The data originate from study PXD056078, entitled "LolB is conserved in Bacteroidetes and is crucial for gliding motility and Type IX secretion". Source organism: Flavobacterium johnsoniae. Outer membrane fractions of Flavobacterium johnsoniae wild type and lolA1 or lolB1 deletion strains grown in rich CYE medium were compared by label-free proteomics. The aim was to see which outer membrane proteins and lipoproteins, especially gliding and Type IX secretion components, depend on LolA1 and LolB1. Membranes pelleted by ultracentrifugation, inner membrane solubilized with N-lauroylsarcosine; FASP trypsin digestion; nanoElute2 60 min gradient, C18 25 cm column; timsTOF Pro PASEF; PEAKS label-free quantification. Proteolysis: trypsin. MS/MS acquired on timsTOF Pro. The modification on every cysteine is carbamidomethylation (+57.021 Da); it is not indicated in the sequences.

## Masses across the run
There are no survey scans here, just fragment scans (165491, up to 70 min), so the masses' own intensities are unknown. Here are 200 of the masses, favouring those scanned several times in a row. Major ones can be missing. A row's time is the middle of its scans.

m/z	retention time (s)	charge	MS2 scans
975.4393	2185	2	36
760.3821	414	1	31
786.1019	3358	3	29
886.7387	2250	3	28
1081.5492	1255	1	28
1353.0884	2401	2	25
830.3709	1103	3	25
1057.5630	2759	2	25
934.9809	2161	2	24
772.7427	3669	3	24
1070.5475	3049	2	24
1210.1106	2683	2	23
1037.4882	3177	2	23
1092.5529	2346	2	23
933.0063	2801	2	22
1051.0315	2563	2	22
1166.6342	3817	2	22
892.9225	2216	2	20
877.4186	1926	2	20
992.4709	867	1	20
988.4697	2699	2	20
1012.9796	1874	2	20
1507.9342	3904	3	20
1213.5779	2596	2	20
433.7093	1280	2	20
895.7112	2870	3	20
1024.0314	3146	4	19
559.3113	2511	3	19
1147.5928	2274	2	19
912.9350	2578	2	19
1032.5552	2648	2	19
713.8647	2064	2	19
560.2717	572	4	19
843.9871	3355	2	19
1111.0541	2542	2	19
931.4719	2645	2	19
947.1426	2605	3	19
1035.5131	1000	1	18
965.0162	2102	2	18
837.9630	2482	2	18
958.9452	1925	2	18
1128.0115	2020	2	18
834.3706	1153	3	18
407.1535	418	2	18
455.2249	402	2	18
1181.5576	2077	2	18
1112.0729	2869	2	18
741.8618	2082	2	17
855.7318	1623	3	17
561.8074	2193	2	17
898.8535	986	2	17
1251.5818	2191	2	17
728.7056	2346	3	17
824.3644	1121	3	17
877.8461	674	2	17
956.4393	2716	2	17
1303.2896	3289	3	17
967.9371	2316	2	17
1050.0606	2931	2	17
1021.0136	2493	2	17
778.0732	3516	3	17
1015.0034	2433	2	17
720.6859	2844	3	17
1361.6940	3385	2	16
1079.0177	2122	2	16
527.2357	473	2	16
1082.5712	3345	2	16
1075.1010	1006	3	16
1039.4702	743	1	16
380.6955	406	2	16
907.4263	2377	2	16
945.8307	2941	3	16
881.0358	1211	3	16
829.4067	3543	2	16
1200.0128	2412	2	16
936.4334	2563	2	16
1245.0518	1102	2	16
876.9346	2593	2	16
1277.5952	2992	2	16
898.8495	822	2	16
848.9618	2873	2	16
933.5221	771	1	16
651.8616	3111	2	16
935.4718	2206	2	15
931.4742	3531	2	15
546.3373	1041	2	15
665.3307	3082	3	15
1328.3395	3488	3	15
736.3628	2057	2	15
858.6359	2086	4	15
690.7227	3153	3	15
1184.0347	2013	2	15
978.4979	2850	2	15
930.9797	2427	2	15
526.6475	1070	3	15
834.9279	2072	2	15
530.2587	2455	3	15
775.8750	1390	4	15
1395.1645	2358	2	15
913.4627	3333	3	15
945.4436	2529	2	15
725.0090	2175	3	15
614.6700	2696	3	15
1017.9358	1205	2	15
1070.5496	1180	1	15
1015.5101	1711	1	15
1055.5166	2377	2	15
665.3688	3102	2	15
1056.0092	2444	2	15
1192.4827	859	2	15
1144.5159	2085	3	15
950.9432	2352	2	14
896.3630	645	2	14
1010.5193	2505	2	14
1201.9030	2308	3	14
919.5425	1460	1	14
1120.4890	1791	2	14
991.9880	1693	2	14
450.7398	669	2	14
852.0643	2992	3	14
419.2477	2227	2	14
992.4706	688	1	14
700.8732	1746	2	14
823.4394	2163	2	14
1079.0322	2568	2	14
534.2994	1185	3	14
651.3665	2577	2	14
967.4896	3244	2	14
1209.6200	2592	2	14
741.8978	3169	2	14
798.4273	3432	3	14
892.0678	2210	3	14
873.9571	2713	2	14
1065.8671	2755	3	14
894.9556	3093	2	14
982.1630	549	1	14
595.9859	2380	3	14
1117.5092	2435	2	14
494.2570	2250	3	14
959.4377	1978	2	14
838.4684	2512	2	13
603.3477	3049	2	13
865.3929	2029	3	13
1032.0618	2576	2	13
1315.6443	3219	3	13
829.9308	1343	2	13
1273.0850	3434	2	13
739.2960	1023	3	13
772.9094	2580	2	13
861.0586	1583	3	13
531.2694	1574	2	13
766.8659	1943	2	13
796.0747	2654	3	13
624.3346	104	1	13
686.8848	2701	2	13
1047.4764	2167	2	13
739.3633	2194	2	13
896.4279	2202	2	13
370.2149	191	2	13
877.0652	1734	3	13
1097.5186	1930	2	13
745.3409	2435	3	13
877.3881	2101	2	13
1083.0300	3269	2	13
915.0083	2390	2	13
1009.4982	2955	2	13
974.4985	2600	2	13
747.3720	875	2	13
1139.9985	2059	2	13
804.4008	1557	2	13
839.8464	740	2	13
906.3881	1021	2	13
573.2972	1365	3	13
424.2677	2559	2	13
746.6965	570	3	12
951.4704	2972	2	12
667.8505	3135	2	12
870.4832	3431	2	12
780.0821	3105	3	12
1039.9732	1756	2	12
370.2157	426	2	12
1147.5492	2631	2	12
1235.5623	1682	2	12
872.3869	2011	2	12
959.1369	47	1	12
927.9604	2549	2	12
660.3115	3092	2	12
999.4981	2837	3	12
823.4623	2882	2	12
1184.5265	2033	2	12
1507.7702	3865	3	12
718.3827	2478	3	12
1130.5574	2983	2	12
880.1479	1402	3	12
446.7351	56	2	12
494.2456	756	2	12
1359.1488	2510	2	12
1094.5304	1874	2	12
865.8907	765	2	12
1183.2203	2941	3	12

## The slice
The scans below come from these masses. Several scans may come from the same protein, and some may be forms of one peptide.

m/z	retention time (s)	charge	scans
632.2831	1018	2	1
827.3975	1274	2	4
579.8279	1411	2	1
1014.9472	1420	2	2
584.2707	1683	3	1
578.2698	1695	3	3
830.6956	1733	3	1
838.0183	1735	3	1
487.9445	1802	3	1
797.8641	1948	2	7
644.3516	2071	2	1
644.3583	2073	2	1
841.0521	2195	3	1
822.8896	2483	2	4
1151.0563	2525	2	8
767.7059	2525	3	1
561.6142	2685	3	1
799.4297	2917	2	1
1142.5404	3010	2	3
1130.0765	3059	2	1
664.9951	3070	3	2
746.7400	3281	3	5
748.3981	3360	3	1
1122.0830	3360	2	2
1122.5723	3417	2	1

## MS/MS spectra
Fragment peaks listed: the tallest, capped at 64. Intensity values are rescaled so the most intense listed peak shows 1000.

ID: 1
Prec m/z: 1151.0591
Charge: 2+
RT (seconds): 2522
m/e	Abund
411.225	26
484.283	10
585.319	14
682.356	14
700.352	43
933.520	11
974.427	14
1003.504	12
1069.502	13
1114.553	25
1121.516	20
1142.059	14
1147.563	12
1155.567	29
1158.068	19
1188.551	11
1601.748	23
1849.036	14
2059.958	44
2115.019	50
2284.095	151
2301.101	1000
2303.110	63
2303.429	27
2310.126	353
Interpreted peaks: 411.225 [y3+], 484.283 [b4+], 585.319 [b5+], 700.352 [b6+], 1114.553 [y10+], 1142.059 [precursor-H2O++], 1601.748 [y14+], 2059.958 [y18+], 2301.101 [precursor+]
Likeliest peptide: QIIETDPDFQGGFNTNLTYK
Estimated probability: 90%
From: SusC-like TonB-dependent receptor (Fjoh_3882, A5FD25)

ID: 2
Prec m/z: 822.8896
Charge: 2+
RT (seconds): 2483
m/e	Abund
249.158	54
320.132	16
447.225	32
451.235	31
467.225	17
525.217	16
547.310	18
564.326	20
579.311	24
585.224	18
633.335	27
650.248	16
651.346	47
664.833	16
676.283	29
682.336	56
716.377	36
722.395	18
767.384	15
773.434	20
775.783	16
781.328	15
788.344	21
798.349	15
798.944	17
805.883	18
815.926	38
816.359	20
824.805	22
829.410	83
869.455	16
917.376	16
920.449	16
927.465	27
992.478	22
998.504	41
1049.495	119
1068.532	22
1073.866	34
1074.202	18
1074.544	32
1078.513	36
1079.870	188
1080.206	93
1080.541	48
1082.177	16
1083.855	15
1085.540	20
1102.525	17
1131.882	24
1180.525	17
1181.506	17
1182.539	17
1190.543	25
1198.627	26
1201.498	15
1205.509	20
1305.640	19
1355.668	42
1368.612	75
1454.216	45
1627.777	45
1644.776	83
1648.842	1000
Interpreted peaks: 249.158 [a2+], 447.225 [b4-H2O+], 682.336 [y6+], 798.349 [b7-H2O+], 816.359 [b7+], 829.410 [y7+], 992.478 [y8+], 1049.495 [y9+], 1180.525 [y10+], 1368.612 [y12+]
Likeliest peptide: YISTMGYFDASYVK
Estimated probability: 90%
From: SusC-like TonB-dependent receptor (Fjoh_3882, A5FD25)

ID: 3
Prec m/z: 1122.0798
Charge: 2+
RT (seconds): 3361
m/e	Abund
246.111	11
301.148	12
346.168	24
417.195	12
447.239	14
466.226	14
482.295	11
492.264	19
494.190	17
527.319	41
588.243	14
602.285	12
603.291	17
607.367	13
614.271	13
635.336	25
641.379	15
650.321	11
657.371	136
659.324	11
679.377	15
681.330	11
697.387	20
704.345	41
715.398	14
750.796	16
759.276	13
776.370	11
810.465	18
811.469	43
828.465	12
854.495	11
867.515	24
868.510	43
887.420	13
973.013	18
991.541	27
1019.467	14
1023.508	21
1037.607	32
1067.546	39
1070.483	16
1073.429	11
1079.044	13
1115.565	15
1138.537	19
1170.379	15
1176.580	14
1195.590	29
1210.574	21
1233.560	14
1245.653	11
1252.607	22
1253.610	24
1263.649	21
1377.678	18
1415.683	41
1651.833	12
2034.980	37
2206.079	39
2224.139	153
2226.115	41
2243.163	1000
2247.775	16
Interpreted peaks: 301.148 [b4+], 527.319 [b6+], 697.387 [b8-H2O+], 704.345 [y6+], 715.398 [b8+], 810.465 [b9-H2O+], 991.541 [b10+], 1067.546 [y9+], 1195.590 [y11+], 1245.653 [b14-H2O+], 1252.607 [y12+], 1253.610 [y12+ M+1], 1263.649 [b14+], 1415.683 [y13+]
Likeliest peptide: SGGVLISTLYGGASYLNLMNGR
Estimated probability: 90%
From: SusC-like TonB-dependent receptor (Fjoh_3882, A5FD25)

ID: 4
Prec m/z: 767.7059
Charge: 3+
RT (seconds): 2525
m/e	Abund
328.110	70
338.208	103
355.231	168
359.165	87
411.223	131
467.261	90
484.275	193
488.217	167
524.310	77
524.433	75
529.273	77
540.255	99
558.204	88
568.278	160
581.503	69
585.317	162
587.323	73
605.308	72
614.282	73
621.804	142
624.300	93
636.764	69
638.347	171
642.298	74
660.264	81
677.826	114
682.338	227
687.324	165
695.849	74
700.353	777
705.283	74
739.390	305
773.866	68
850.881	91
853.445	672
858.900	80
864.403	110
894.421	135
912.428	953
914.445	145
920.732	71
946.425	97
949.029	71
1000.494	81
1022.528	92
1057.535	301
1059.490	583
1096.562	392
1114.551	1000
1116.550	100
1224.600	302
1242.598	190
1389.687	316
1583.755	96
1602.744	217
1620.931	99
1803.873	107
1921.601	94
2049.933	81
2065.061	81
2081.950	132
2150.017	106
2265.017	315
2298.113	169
Same neutral mass as scan 1, in a different charge state and at about the same time. Shared peaks include that scan's b4+, b5+, b6+, y3+ and y10+.
Interpreted peaks: 328.110 [internal-DPD], 338.208 [b3-NH3+], 355.231 [b3+], 411.223 [y3+], 484.275 [b4+], 524.310 [y4+], 529.273 [y9++], 585.317 [b5+], 621.804 [y11++], 638.347 [y5+], 682.338 [b6-H2O+], 687.324 [y18+++], 700.353 [b6+], 739.390 [y6+], 853.445 [y7+], 858.900 [y15++], 894.421 [b8-H2O+], 912.428 [b8+], 1000.494 [y8+], 1057.535 [y9+], 1059.490 [b9+], 1096.562 [y10-H2O+], 1114.551 [y10+], 1224.600 [y11-H2O+], 1242.598 [y11+], 1389.687 [y12+], 1583.755 [y14-H2O+]
Likeliest peptide: QIIETDPDFQGGFNTNLTYK
Estimated probability: 99%
From: SusC-like TonB-dependent receptor (Fjoh_3882, A5FD25)

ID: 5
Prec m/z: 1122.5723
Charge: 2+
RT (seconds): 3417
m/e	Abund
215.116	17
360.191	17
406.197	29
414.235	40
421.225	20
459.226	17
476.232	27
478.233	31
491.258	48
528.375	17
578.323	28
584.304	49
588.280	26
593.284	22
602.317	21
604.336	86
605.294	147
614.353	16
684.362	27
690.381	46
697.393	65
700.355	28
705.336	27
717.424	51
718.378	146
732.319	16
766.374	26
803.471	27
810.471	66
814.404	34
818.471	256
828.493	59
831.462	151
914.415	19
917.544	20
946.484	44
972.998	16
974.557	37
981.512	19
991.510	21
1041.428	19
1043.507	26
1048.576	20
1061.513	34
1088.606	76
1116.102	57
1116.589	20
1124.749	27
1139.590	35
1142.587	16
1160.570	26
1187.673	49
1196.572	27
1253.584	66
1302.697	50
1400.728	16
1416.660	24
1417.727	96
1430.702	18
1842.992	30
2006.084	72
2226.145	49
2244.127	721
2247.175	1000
Against scan 3, the neutral mass is about 0.99 Da heavier. Shifted by that mass: scan 3's y6+ to 705.336, y11+ to 1196.572, y12+ to 1253.584, y13+ to 1416.660.
Interpreted peaks: 215.116 [y2-NH3+], 414.235 [b5+], 614.353 [b7+], 697.393 [b8-H2O+], 705.336 [y6+], 810.471 [b9-H2O+], 828.493 [b9+], 1048.576 [b11+], 1196.572 [y11+], 1253.584 [y12+], 1416.660 [y13+], 2244.127 [precursor+]
Likeliest peptide: SGGVLISTLYGGASYLNLMN(deam)GR
Estimated probability: 65%
Close rivals: SGGVLISTLYGGASYLN(deam)LMNGR, probability 15%
These differ only in where the modification sits.
From: SusC-like TonB-dependent receptor (Fjoh_3882, A5FD25), if the peptide is right

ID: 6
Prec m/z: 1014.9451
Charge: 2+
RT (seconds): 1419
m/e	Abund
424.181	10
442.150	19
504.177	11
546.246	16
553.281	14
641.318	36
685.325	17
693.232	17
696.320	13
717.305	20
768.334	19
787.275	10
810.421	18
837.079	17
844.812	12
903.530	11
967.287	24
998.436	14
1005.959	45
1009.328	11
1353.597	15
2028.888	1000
Interpreted peaks: 424.181 [b4-H2O+], 553.281 [y4+], 810.421 [y7+], 1005.959 [precursor-H2O++], 1353.597 [y12+], 2028.888 [precursor+]
Likeliest peptide: PETNSFGDENQAVSSYQR
Estimated probability: 60%
From: SusC-like TonB-dependent receptor (Fjoh_3882, A5FD25), if the peptide is right

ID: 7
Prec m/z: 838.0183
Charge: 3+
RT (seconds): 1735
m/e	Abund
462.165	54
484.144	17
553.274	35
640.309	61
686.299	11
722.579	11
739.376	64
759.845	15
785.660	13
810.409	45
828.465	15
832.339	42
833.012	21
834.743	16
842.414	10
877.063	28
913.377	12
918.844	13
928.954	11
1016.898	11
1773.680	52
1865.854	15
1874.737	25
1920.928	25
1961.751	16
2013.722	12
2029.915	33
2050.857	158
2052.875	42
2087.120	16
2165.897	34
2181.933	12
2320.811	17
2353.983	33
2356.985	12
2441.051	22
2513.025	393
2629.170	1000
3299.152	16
Interpreted peaks: 462.165 [b5+], 553.274 [y4+], 640.309 [y5+], 739.376 [y6+], 810.409 [y7+], 832.339 [precursor-NH3+++], 1773.680 [b17+], 2050.857 [y18+], 2165.897 [y19+], 2353.983 [y21+]
Likeliest peptide: ASGMDPETNSFGDENQAVSSYQR and a sodium ion in place of a proton (+21.982 Da), position not fixed by the fragments
Estimated probability: 40%
From: SusC-like TonB-dependent receptor (Fjoh_3882, A5FD25), if the peptide is right

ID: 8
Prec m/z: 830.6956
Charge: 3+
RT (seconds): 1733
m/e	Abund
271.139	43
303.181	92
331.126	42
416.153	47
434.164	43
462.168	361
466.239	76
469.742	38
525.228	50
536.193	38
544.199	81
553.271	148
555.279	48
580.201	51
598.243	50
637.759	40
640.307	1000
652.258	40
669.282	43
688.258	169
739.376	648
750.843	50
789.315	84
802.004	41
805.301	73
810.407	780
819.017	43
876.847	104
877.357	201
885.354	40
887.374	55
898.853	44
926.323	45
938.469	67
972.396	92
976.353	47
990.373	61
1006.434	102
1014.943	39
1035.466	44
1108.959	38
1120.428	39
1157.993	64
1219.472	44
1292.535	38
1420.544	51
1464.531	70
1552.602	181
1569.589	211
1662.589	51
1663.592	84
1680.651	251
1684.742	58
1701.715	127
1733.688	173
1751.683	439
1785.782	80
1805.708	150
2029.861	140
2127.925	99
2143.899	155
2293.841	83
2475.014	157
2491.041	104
Interpreted peaks: 303.181 [y2+], 462.168 [b5+], 466.239 [y3+], 469.742 [y8++], 553.271 [y4+], 640.307 [y5+], 688.258 [b7+], 739.376 [y6+], 750.843 [y13++], 789.315 [b8+], 810.407 [y7+], 885.354 [b9-H2O+], 938.469 [y8+], 990.373 [b10+], 1006.434 [y18-NH3++], 1014.943 [y18++], 1035.466 [y9-NH3+], 1120.428 [b11-NH3+], 1157.993 [y21-NH3++], 1420.544 [b14-H2O+], 1552.602 [b15+], 1663.592 [b16-NH3+], 1680.651 [b16+], 1684.742 [y15-NH3+], 1701.715 [y15+], 1733.688 [b17-H2O+], 1751.683 [b17+], 1785.782 [y16-NH3+], 2143.899 [y19+]
Likeliest peptide: ASGMDPETNSFGDENQAVSSYQR
Estimated probability: 90%
From: SusC-like TonB-dependent receptor (Fjoh_3882, A5FD25)

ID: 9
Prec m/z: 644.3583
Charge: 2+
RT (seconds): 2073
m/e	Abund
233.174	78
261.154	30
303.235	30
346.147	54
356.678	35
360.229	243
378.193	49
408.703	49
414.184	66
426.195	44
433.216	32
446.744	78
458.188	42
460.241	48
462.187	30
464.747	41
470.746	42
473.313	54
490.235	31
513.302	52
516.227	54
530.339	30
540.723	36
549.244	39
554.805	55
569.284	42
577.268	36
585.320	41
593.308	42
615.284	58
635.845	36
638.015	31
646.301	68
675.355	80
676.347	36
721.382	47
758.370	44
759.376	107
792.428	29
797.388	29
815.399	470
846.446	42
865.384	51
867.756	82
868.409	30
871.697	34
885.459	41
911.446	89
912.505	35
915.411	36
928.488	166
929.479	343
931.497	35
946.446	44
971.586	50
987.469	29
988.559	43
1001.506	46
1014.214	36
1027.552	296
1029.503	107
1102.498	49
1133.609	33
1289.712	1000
Interpreted peaks: 360.229 [b3+], 464.747 [y9++], 473.313 [b4+], 530.339 [b5+], 635.845 [precursor-NH3++], 675.355 [y6+], 758.370 [y7+], 797.388 [y8-H2O+], 815.399 [y8+], 911.446 [y9-NH3+], 928.488 [y9+], 1027.552 [y10+]
Likeliest peptide: FLVIGT(-h2o)NTPSTR
Estimated probability: 30%
From: SusC-like TonB-dependent receptor (Fjoh_3882, A5FD25), if the peptide is right

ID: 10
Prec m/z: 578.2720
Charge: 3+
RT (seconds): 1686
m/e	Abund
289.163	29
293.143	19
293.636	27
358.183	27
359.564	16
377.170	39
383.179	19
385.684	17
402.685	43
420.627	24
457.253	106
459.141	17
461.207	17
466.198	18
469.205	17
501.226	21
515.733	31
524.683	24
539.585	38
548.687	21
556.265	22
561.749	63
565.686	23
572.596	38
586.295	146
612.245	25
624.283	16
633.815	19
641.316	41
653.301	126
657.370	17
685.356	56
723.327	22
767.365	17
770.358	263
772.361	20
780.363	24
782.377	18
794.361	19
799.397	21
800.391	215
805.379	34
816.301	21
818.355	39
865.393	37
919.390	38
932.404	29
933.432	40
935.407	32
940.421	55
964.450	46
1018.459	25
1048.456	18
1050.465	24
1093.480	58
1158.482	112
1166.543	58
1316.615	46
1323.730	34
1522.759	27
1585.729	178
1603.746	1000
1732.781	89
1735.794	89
Interpreted peaks: 289.163 [y2+], 358.183 [b3+], 377.170 [y6-NH3++], 385.684 [y6++], 457.253 [b4+], 572.596 [precursor-NH3+++], 586.295 [b5+], 657.370 [a6+], 685.356 [b6+], 770.358 [y6+], 782.377 [b7-H2O+], 800.391 [b7+], 933.432 [y7+], 1048.456 [y8+]
Likeliest peptide: RSNVEVDYWTPD(-h2o)NR
Estimated probability: 55%
Close rivals: RSNVEVDYWT(-h2o)PDNR, probability 30%
These differ only in where the modification sits.
From: SusC-like TonB-dependent receptor (Fjoh_3882, A5FD25)

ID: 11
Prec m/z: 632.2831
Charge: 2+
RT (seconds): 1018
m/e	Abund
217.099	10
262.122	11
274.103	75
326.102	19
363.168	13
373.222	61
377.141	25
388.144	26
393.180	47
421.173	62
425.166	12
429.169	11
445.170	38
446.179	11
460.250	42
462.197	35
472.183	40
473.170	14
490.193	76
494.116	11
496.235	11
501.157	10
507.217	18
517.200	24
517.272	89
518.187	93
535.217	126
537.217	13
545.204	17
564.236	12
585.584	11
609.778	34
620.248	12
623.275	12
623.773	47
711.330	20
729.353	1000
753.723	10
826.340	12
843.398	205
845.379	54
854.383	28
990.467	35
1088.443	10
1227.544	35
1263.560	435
Interpreted peaks: 274.103 [b3+], 373.222 [y3+], 393.180 [a4+], 421.173 [b4+], 460.250 [y4+], 517.200 [b5-H2O+], 517.272 [y5+], 518.187 [b5-NH3+], 535.217 [b5+], 623.275 [precursor-H2O++], 623.773 [precursor-NH3++], 729.353 [y7+], 843.398 [y8+], 990.467 [y9+], 1263.560 [precursor+]
Likeliest peptide: TGDFNPDGSPTR
Estimated probability: 99%
From: SusC-like TonB-dependent receptor (Fjoh_3882, A5FD25)

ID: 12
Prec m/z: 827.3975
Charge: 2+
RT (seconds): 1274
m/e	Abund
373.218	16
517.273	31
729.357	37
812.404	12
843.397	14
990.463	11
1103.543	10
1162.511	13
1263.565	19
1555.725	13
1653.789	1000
Against scan 11, the neutral mass is about 390.23 Da heavier. Recurring here: that scan's y3+, y5+, y7+, y8+ and y9+.
Interpreted peaks: 373.218 [y3+], 517.273 [y5+], 729.357 [y7+], 843.397 [y8+], 990.463 [y9+], 1162.511 [y11+], 1263.565 [y12+], 1653.789 [precursor+]
Likeliest peptide: VKYTGDFNPDGSPTR
Estimated probability: 90%
From: SusC-like TonB-dependent receptor (Fjoh_3882, A5FD25)

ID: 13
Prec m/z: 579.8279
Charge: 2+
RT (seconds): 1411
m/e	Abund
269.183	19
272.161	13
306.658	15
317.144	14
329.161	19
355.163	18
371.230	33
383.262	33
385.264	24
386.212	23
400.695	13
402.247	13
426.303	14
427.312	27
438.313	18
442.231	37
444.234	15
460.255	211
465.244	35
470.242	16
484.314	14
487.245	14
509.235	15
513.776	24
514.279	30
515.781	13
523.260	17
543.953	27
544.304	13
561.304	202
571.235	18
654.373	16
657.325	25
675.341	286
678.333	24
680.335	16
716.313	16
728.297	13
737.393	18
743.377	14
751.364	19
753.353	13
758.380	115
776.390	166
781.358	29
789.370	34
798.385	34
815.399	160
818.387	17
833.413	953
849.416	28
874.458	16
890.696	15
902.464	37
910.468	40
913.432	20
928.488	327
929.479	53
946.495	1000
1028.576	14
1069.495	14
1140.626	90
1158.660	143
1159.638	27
Interpreted peaks: 272.161 [internal-IGT], 317.144 [internal-TNT], 371.230 [internal-VIGT], 383.262 [b4+], 460.255 [y4+], 465.244 [y9-NH3++], 484.314 [b5+], 514.279 [y10-H2O++], 561.304 [y5+], 657.325 [y6-H2O+], 675.341 [y6+], 758.380 [y7-H2O+], 776.390 [y7+], 815.399 [y8-H2O+], 833.413 [y8+], 928.488 [y9-H2O+], 929.479 [y9-NH3+], 946.495 [y9+]
Likeliest peptide: LVIGTNTPSTR
Estimated probability: 99%
From: SusC-like TonB-dependent receptor (Fjoh_3882, A5FD25)

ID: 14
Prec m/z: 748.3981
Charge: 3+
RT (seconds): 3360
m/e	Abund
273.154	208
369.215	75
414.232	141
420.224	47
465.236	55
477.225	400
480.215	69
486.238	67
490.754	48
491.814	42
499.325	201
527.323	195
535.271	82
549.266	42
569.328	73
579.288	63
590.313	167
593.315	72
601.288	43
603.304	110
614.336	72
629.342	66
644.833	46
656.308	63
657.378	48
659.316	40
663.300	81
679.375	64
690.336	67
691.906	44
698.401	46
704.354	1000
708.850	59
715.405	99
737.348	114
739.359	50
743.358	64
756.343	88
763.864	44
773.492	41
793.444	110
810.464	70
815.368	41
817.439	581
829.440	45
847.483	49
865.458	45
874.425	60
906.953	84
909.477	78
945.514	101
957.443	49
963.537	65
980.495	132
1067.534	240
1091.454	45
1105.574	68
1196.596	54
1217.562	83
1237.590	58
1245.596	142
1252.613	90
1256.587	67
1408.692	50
Same neutral mass as scan 3, at another charge and at about the same time. Recurring here: scan 3's b6+, b8+, y6+, y9+ and y12+.
Interpreted peaks: 414.232 [b5+], 465.236 [internal-STLY], 477.225 [y4+], 490.754 [y8++], 499.325 [a6+], 527.323 [b6+], 590.313 [y5+], 704.354 [y6+], 715.405 [b8+], 810.464 [b9-H2O+], 817.439 [y7+], 906.953 [y17-NH3++], 980.495 [y8+], 1067.534 [y9+], 1105.574 [b12+], 1252.613 [y12+], 1408.692 [b15-H2O+]
Likeliest peptide: SGGVLISTLYGGASYLNLMNGR
Estimated probability: 90%
From: SusC-like TonB-dependent receptor (Fjoh_3882, A5FD25)

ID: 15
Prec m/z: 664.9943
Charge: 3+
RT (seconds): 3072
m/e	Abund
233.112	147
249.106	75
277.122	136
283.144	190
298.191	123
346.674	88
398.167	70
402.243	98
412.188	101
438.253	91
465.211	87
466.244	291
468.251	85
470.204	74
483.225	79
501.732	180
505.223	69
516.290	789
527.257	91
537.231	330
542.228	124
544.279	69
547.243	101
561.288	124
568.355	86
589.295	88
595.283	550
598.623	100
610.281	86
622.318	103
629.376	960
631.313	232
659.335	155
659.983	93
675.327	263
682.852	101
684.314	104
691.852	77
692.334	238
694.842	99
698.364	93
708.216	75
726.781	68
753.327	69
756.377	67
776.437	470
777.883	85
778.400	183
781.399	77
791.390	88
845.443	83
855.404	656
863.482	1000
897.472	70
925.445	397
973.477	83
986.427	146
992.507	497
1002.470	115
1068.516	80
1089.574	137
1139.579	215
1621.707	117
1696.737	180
Interpreted peaks: 283.144 [a2+], 412.188 [b3+], 465.211 [b4-H2O+], 483.225 [b4+], 527.257 [y4-NH3+], 544.279 [y4+], 631.313 [y5+], 682.852 [y11-H2O++], 691.852 [y11++], 778.400 [y6+], 791.390 [y13++], 925.445 [y7+], 1068.516 [b9+]
Likeliest peptide: YFTAQNPFVFFSPYHK
Estimated probability: 90%
From: SusC-like TonB-dependent receptor (Fjoh_3882, A5FD25)

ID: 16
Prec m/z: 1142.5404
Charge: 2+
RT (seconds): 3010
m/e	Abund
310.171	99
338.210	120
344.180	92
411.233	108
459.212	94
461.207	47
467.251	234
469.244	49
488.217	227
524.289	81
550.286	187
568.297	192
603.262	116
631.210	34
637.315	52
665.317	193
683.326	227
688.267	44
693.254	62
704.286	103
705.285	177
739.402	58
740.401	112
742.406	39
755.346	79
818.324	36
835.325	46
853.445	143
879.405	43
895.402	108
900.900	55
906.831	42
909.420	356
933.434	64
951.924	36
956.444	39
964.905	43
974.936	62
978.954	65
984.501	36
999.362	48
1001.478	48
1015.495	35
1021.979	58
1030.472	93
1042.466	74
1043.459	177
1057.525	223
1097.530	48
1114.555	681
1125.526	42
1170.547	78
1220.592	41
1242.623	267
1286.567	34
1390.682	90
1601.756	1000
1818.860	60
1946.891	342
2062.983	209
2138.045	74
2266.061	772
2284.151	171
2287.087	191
Relative to scan 4, the neutral mass is about 17.03 Da lighter. Shared peaks include scan 4's y6+, y7+, y9+, y10+ and y11+. Shifted by that mass: that scan's b3+ to 338.210, b4+ to 467.251, b5+ to 568.297, b6+ to 683.326, b8+ to 895.402.
Interpreted peaks: 310.171 [y2+], 338.210 [b3+], 344.180 [internal-IET], 459.212 [internal-IETD], 467.251 [b4+], 488.217 [internal-PDFQ], 550.286 [b5-H2O+], 568.297 [b5+], 665.317 [b6-H2O+], 683.326 [b6+], 739.402 [y6+], 853.445 [y7+], 895.402 [b8+], 900.900 [y16-NH3++], 909.420 [y16++], 1021.979 [y18-NH3++], 1030.472 [y18++], 1042.466 [b9+], 1057.525 [y9+], 1097.530 [y10-NH3+], 1114.555 [y10+], 1170.547 [b10+], 1242.623 [y11+], 1601.756 [y14+], 1946.891 [y17+]
Likeliest peptide: (pyro)-QIIETDPDFQGGFNTNLTYK
Estimated probability: 99%
From: SusC-like TonB-dependent receptor (Fjoh_3882, A5FD25)

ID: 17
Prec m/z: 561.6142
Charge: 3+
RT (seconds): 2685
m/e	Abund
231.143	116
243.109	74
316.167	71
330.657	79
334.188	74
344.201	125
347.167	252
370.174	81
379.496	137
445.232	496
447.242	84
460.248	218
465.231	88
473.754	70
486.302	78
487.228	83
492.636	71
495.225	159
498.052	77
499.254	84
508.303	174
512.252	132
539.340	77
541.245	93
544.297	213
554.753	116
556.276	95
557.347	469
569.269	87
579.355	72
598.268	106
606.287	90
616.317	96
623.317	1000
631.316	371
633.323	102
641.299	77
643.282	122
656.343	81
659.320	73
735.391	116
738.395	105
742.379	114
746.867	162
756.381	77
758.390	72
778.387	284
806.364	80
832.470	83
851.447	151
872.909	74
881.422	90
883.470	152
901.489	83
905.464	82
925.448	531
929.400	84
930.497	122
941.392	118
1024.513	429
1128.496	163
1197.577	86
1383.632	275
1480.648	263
Relative to scan 15, the neutral mass is about 310.14 Da lighter. The peaks in common include scan 15's y5+, y6+ and y7+. Shifted by that mass: that scan's b9+ to 758.390 (b7+ here).
Interpreted peaks: 316.167 [y5++], 344.201 [internal-PFV], 447.242 [y3+], 495.225 [b5-NH3+], 512.252 [b5+], 544.297 [y4+], 631.316 [y5+], 641.299 [b6-H2O+], 659.320 [b6+], 746.867 [y12-H2O++], 758.390 [b7+], 778.387 [y6+], 905.464 [b8+], 925.448 [y7+], 1024.513 [y8+]
Likeliest peptide: TAQNPFVFFSPYHK
Estimated probability: 99%
From: SusC-like TonB-dependent receptor (Fjoh_3882, A5FD25)

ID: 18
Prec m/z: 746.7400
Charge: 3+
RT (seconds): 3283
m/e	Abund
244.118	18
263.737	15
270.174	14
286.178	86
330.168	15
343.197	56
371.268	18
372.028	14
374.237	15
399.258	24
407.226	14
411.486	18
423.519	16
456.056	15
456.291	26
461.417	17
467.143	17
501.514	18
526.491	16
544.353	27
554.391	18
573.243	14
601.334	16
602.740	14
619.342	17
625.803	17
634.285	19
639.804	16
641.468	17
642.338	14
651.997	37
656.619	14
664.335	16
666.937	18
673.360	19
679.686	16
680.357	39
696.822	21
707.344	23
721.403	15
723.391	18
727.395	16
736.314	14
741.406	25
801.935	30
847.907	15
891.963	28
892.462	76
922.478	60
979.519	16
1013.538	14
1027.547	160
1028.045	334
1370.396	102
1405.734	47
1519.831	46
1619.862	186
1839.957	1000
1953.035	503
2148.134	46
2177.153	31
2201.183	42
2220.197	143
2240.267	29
Interpreted peaks: 286.178 [b3+], 330.168 [internal-TLD], 371.268 [a4+], 374.237 [y3+], 399.258 [b4+], 544.353 [y5+], 601.334 [b6-H2O+], 619.342 [b6+], 642.338 [y6-NH3+], 801.935 [y14-NH3++], 891.963 [y15++], 1027.547 [y18++], 1028.045 [y18++ M+1], 1405.734 [y12+], 1619.862 [y14+], 1839.957 [y16+], 1953.035 [y17+]
Likeliest peptide: ALTLGYTLDQDFIKDLGINK
Estimated probability: 90%
From: SusC-like TonB-dependent receptor (Fjoh_3882, A5FD25)

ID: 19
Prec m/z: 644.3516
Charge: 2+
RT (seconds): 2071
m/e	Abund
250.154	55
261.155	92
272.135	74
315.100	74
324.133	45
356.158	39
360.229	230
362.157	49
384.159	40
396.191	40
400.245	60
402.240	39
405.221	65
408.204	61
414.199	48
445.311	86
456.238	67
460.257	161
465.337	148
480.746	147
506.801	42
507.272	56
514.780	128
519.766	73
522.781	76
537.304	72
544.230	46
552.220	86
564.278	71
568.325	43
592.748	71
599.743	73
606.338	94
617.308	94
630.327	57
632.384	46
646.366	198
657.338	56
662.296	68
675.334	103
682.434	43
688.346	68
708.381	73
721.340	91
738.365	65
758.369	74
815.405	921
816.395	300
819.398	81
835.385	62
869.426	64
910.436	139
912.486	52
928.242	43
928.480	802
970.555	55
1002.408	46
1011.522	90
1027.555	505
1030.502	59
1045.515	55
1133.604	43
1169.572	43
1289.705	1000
Interpreted peaks: 261.155 [b2+], 356.158 [internal-GT(-h2o)NT], 360.229 [b3+], 396.191 [internal-T(-h2o)NTP], 408.204 [y8++], 456.238 [y9-NH3++], 460.257 [y4+], 657.338 [y6-H2O+], 675.334 [y6+], 758.369 [y7+], 815.405 [y8+], 928.480 [y9+], 1027.555 [y10+]
Likeliest peptide: FLVIGT(-h2o)NTPSTR
Estimated probability: 45%
Close rivals: FLVIGTNT(-h2o)PSTR, probability 45%
These differ only in where the modification sits.
From: SusC-like TonB-dependent receptor (Fjoh_3882, A5FD25)

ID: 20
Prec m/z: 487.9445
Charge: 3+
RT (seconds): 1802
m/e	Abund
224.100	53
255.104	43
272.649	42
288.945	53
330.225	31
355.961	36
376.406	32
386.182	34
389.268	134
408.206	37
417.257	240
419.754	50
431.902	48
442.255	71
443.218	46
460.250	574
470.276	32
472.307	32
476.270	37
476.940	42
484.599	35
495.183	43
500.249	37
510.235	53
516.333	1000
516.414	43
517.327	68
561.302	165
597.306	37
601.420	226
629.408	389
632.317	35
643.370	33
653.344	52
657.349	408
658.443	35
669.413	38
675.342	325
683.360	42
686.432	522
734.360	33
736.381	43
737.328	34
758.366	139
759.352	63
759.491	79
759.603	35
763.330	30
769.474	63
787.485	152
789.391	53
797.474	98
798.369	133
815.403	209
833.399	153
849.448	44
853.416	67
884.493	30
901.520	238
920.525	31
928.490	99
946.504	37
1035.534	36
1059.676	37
Compared with scan 13, the neutral mass is about 303.17 Da heavier. Recurring here: that scan's y4+, y5+, y6+, y8+ and y9+. Shifted by that mass: that scan's b4+ to 686.432 (b6+ here), b5+ to 787.485 (b7+ here).
Interpreted peaks: 389.268 [a3+], 408.206 [y8-H2O++], 417.257 [b3+], 442.255 [b8-H2O++], 443.218 [y4-NH3+], 460.250 [y4+], 516.333 [b4+], 561.302 [y5+], 601.420 [a5+], 629.408 [b5+], 669.413 [b6-NH3+], 675.342 [y6+], 686.432 [b6+], 758.366 [y7-H2O+], 759.352 [y7-NH3+], 769.474 [b7-H2O+], 787.485 [b7+], 815.403 [y8-H2O+], 833.399 [y8+], 884.493 [b8-NH3+], 901.520 [b8+], 928.490 [y9-H2O+], 946.504 [y9+]
Likeliest peptide: RFLVIGTNTPSTR
Estimated probability: 99%
From: SusC-like TonB-dependent receptor (Fjoh_3882, A5FD25)

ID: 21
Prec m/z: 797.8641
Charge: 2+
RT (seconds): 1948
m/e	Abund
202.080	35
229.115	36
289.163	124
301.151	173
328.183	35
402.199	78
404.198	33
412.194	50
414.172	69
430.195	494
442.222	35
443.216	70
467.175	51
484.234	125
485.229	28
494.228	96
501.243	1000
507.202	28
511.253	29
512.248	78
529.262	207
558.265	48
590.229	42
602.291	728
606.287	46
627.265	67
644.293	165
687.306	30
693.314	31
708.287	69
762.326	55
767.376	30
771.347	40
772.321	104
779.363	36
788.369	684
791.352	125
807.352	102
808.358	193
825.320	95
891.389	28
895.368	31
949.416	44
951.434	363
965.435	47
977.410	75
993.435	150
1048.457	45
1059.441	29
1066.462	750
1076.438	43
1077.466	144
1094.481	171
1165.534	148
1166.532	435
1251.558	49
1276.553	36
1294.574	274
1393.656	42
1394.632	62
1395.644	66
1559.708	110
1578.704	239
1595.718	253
Interpreted peaks: 202.080 [b2+], 289.163 [y2+], 301.151 [b3+], 402.199 [a4+], 430.195 [b4+], 443.216 [internal-VEVD], 501.243 [y4+], 511.253 [b5-H2O+], 529.262 [b5+], 602.291 [y5+], 627.265 [b6-NH3+], 644.293 [b6+], 771.347 [y6-NH3+], 779.363 [a7+], 788.369 [y6+], 807.352 [b7+], 951.434 [y7+], 965.435 [a8+], 993.435 [b8+], 1048.457 [y8-H2O+], 1066.462 [y8+], 1094.481 [b9+], 1165.534 [y9+], 1276.553 [y10-H2O+], 1294.574 [y10+]
Likeliest peptide: SNVEVDYWTPDNR
Estimated probability: 99%
From: SusC-like TonB-dependent receptor (Fjoh_3882, A5FD25)

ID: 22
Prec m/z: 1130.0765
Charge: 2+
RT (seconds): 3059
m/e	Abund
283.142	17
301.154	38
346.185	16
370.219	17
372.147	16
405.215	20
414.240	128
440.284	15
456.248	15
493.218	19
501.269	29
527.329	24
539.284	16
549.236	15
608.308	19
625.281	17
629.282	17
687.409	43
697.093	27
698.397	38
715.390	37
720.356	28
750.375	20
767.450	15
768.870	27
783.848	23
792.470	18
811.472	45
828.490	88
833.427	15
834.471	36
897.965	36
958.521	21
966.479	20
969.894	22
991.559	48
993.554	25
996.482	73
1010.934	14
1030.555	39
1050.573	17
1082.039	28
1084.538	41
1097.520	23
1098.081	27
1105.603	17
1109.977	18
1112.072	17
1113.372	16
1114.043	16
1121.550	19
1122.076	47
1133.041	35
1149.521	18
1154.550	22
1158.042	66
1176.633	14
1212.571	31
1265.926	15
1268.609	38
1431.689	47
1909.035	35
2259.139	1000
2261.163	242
Relative to scan 14, the neutral mass is about 15.97 Da heavier. Recurring here: scan 14's b5+, b6+ and b8+. Shifted by that mass: scan 14's y8+ to 996.482.
Interpreted peaks: 283.142 [b4-H2O+], 301.154 [b4+], 346.185 [y3+], 414.240 [b5+], 493.218 [y4+], 527.329 [b6+], 687.409 [a8+], 715.390 [b8+], 720.356 [y6+], 828.490 [b9+], 833.427 [y7+], 991.559 [b10+], 996.482 [y8+], 1030.555 [b11-H2O+], 1098.081 [precursor-CH4SO++], 1105.603 [b12+], 1121.550 [precursor-NH3++], 1154.550 [y10+], 1176.633 [b13+], 1268.609 [y12+], 1431.689 [y13+]
Likeliest peptide: SGGVLISTLYGGASYLNLM(ox)NGR
Estimated probability: 99%
From: SusC-like TonB-dependent receptor (Fjoh_3882, A5FD25)

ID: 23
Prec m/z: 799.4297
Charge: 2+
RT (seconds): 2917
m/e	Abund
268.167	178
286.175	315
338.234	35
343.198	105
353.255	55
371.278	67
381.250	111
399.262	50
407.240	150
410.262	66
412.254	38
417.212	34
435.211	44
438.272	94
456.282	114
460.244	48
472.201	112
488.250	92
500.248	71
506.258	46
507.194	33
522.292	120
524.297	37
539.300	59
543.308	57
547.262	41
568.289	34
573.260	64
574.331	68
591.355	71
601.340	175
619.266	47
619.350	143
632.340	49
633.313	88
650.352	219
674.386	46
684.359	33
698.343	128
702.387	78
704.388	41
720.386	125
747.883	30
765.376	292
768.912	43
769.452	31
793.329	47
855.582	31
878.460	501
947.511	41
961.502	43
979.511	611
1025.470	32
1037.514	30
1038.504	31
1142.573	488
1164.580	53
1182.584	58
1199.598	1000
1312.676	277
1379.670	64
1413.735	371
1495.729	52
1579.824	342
Against scan 18, the neutral mass is about 640.35 Da lighter. The peaks in common include scan 18's b3+, b4+ and b6+. Shifted by that mass: scan 18's y12+ to 765.376 (y6+ here), y14+ to 979.511 (y8+ here), y16+ to 1199.598 (y10+ here), y17+ to 1312.676 (y11+ here).
Interpreted peaks: 268.167 [b3-H2O+], 286.175 [b3+], 381.250 [b4-H2O+], 399.262 [b4+], 438.272 [b5-H2O+], 456.282 [b5+], 472.201 [internal-LDQD], 522.292 [y4+], 601.340 [b6-H2O+], 619.350 [b6+], 632.340 [y5-H2O+], 650.352 [y5+], 702.387 [b7-H2O+], 720.386 [b7+], 765.376 [y6+], 878.460 [y7+], 961.502 [y8-H2O+], 979.511 [y8+], 1142.573 [y9+], 1182.584 [y10-NH3+], 1199.598 [y10+], 1312.676 [y11+], 1413.735 [y12+]
Likeliest peptide: ALTLGYTLDQDFIK
Estimated probability: 99%
From: SusC-like TonB-dependent receptor (Fjoh_3882, A5FD25)

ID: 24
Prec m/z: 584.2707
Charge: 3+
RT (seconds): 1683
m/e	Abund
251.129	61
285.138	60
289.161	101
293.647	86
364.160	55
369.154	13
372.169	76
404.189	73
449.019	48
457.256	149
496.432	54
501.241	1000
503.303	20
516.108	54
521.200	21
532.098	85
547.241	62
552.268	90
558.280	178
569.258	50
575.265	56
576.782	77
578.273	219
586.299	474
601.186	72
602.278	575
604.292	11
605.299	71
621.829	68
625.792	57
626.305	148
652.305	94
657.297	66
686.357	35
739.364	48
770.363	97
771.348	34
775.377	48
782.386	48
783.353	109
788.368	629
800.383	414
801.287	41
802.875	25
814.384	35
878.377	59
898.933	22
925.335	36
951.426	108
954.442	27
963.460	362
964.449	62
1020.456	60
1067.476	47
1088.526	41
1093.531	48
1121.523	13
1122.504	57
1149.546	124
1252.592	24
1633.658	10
Against scan 21, this peptide measures about 156.08 Da heavier. Recurring here: scan 21's y2+, y4+, y5+, y6+ and y7+. Shifted by that mass: scan 21's b6+ to 800.383 (b7+ here).
Interpreted peaks: 251.129 [y4++], 285.138 [b5-NH3++], 289.161 [y2+], 293.647 [b5++], 404.189 [y3+], 457.256 [b4+], 501.241 [y4+], 569.258 [b5-NH3+], 575.265 [b9++], 578.273 [precursor-H2O+++], 586.299 [b5+], 602.278 [y5+], 625.792 [b10++], 770.363 [y6-H2O+], 771.348 [y6-NH3+], 782.386 [b7-H2O+], 783.353 [b7-NH3+], 788.368 [y6+], 800.383 [b7+], 951.426 [y7+], 963.460 [b8+], 1149.546 [b9+]
Likeliest peptide: RSNVEVDYWTPDNR
Estimated probability: 90%
From: SusC-like TonB-dependent receptor (Fjoh_3882, A5FD25)

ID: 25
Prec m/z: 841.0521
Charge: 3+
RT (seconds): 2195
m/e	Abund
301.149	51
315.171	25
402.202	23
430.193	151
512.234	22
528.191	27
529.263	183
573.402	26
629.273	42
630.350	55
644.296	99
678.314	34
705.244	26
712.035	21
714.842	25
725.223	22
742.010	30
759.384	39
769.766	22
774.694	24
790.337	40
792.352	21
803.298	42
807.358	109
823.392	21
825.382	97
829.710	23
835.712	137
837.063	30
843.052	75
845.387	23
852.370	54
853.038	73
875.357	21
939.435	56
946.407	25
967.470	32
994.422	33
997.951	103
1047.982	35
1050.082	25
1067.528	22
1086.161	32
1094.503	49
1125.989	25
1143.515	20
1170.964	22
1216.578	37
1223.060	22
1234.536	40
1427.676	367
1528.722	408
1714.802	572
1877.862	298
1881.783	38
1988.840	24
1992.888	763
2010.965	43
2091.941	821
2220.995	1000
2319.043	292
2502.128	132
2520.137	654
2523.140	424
Compared with scan 21, the neutral mass is about 926.42 Da heavier. Recurring here: scan 21's b3+, b4+, b5+, b6+ and b7+. Moved by the same mass: that scan's y4+ to 1427.676 (y12+ here), y5+ to 1528.722 (y13+ here), y6+ to 1714.802 (y14+ here), y7+ to 1877.862 (y15+ here), y8+ to 1992.888 (y16+ here).
Interpreted peaks: 301.149 [b3+], 402.202 [a4+], 430.193 [b4+], 512.234 [b5-NH3+], 529.263 [b5+], 644.296 [b6+], 759.384 [y6+], 790.337 [b7-NH3+], 807.358 [b7+], 939.435 [y15++], 946.407 [b16++], 1427.676 [y12+], 1528.722 [y13+], 1714.802 [y14+], 1877.862 [y15+], 1992.888 [y16+], 2091.941 [y17+], 2220.995 [y18+]
Likeliest peptide: SNVEVDYWTPDNRDAEFPNPR
Estimated probability: 90%
From: SusC-like TonB-dependent receptor (Fjoh_3882, A5FD25)

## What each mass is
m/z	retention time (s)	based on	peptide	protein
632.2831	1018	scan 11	TGDFNPDGSPTR	SusC-like TonB-dependent receptor (A5FD25)
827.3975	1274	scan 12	VKYTGDFNPDGSPTR	SusC-like TonB-dependent receptor (A5FD25)
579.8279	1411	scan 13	LVIGTNTPSTR	SusC-like TonB-dependent receptor (A5FD25)
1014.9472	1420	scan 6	PETNSFGDENQAVSSYQR (uncertain)	SusC-like TonB-dependent receptor (A5FD25), if the peptide is right
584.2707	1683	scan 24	RSNVEVDYWTPDNR	SusC-like TonB-dependent receptor (A5FD25)
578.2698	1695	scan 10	RSNVEVDYWTPD(-h2o)NR (site uncertain)	SusC-like TonB-dependent receptor (A5FD25)
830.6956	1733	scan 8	ASGMDPETNSFGDENQAVSSYQR	SusC-like TonB-dependent receptor (A5FD25)
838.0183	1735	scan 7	ASGMDPETNSFGDENQAVSSYQR with a sodium ion in place of a proton (+21.982 Da); the site is not settled (only a guess)	SusC-like TonB-dependent receptor (A5FD25), if the peptide is right
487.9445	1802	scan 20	RFLVIGTNTPSTR	SusC-like TonB-dependent receptor (A5FD25)
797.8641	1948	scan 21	SNVEVDYWTPDNR	SusC-like TonB-dependent receptor (A5FD25)
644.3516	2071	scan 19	FLVIGT(-h2o)NTPSTR (site uncertain)	SusC-like TonB-dependent receptor (A5FD25)
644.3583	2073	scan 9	FLVIGT(-h2o)NTPSTR (only a guess)	SusC-like TonB-dependent receptor (A5FD25), if the peptide is right
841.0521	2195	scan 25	SNVEVDYWTPDNRDAEFPNPR	SusC-like TonB-dependent receptor (A5FD25)
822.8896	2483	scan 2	YISTMGYFDASYVK	SusC-like TonB-dependent receptor (A5FD25)
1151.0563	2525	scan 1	QIIETDPDFQGGFNTNLTYK	SusC-like TonB-dependent receptor (A5FD25)
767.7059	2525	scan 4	QIIETDPDFQGGFNTNLTYK	SusC-like TonB-dependent receptor (A5FD25)
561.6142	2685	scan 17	TAQNPFVFFSPYHK	SusC-like TonB-dependent receptor (A5FD25)
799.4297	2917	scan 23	ALTLGYTLDQDFIK	SusC-like TonB-dependent receptor (A5FD25)
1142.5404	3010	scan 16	(pyro)-QIIETDPDFQGGFNTNLTYK	SusC-like TonB-dependent receptor (A5FD25)
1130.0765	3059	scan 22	SGGVLISTLYGGASYLNLM(ox)NGR	SusC-like TonB-dependent receptor (A5FD25)
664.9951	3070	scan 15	YFTAQNPFVFFSPYHK	SusC-like TonB-dependent receptor (A5FD25)
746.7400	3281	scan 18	ALTLGYTLDQDFIKDLGINK	SusC-like TonB-dependent receptor (A5FD25)
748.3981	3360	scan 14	SGGVLISTLYGGASYLNLMNGR	SusC-like TonB-dependent receptor (A5FD25)
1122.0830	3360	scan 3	SGGVLISTLYGGASYLNLMNGR	SusC-like TonB-dependent receptor (A5FD25)
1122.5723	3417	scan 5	SGGVLISTLYGGASYLNLMN(deam)GR (uncertain)	SusC-like TonB-dependent receptor (A5FD25), if the peptide is right

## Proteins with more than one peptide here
- Scans 1, 2, 3, 4, 8, 10, 11, 12, 13, 14, 15, 16, 17, 18, 19, 20, 21, 22, 23, 24 and 25: 16 peptides of SusC-like TonB-dependent receptor (Fjoh_3882, A5FD25). These scans cover residues 824-838, 846-865, 877-920, 930-943, 946-965 and 969-1020 of its 1030 residues. Scans 5, 6, 7 and 9 may belong here too.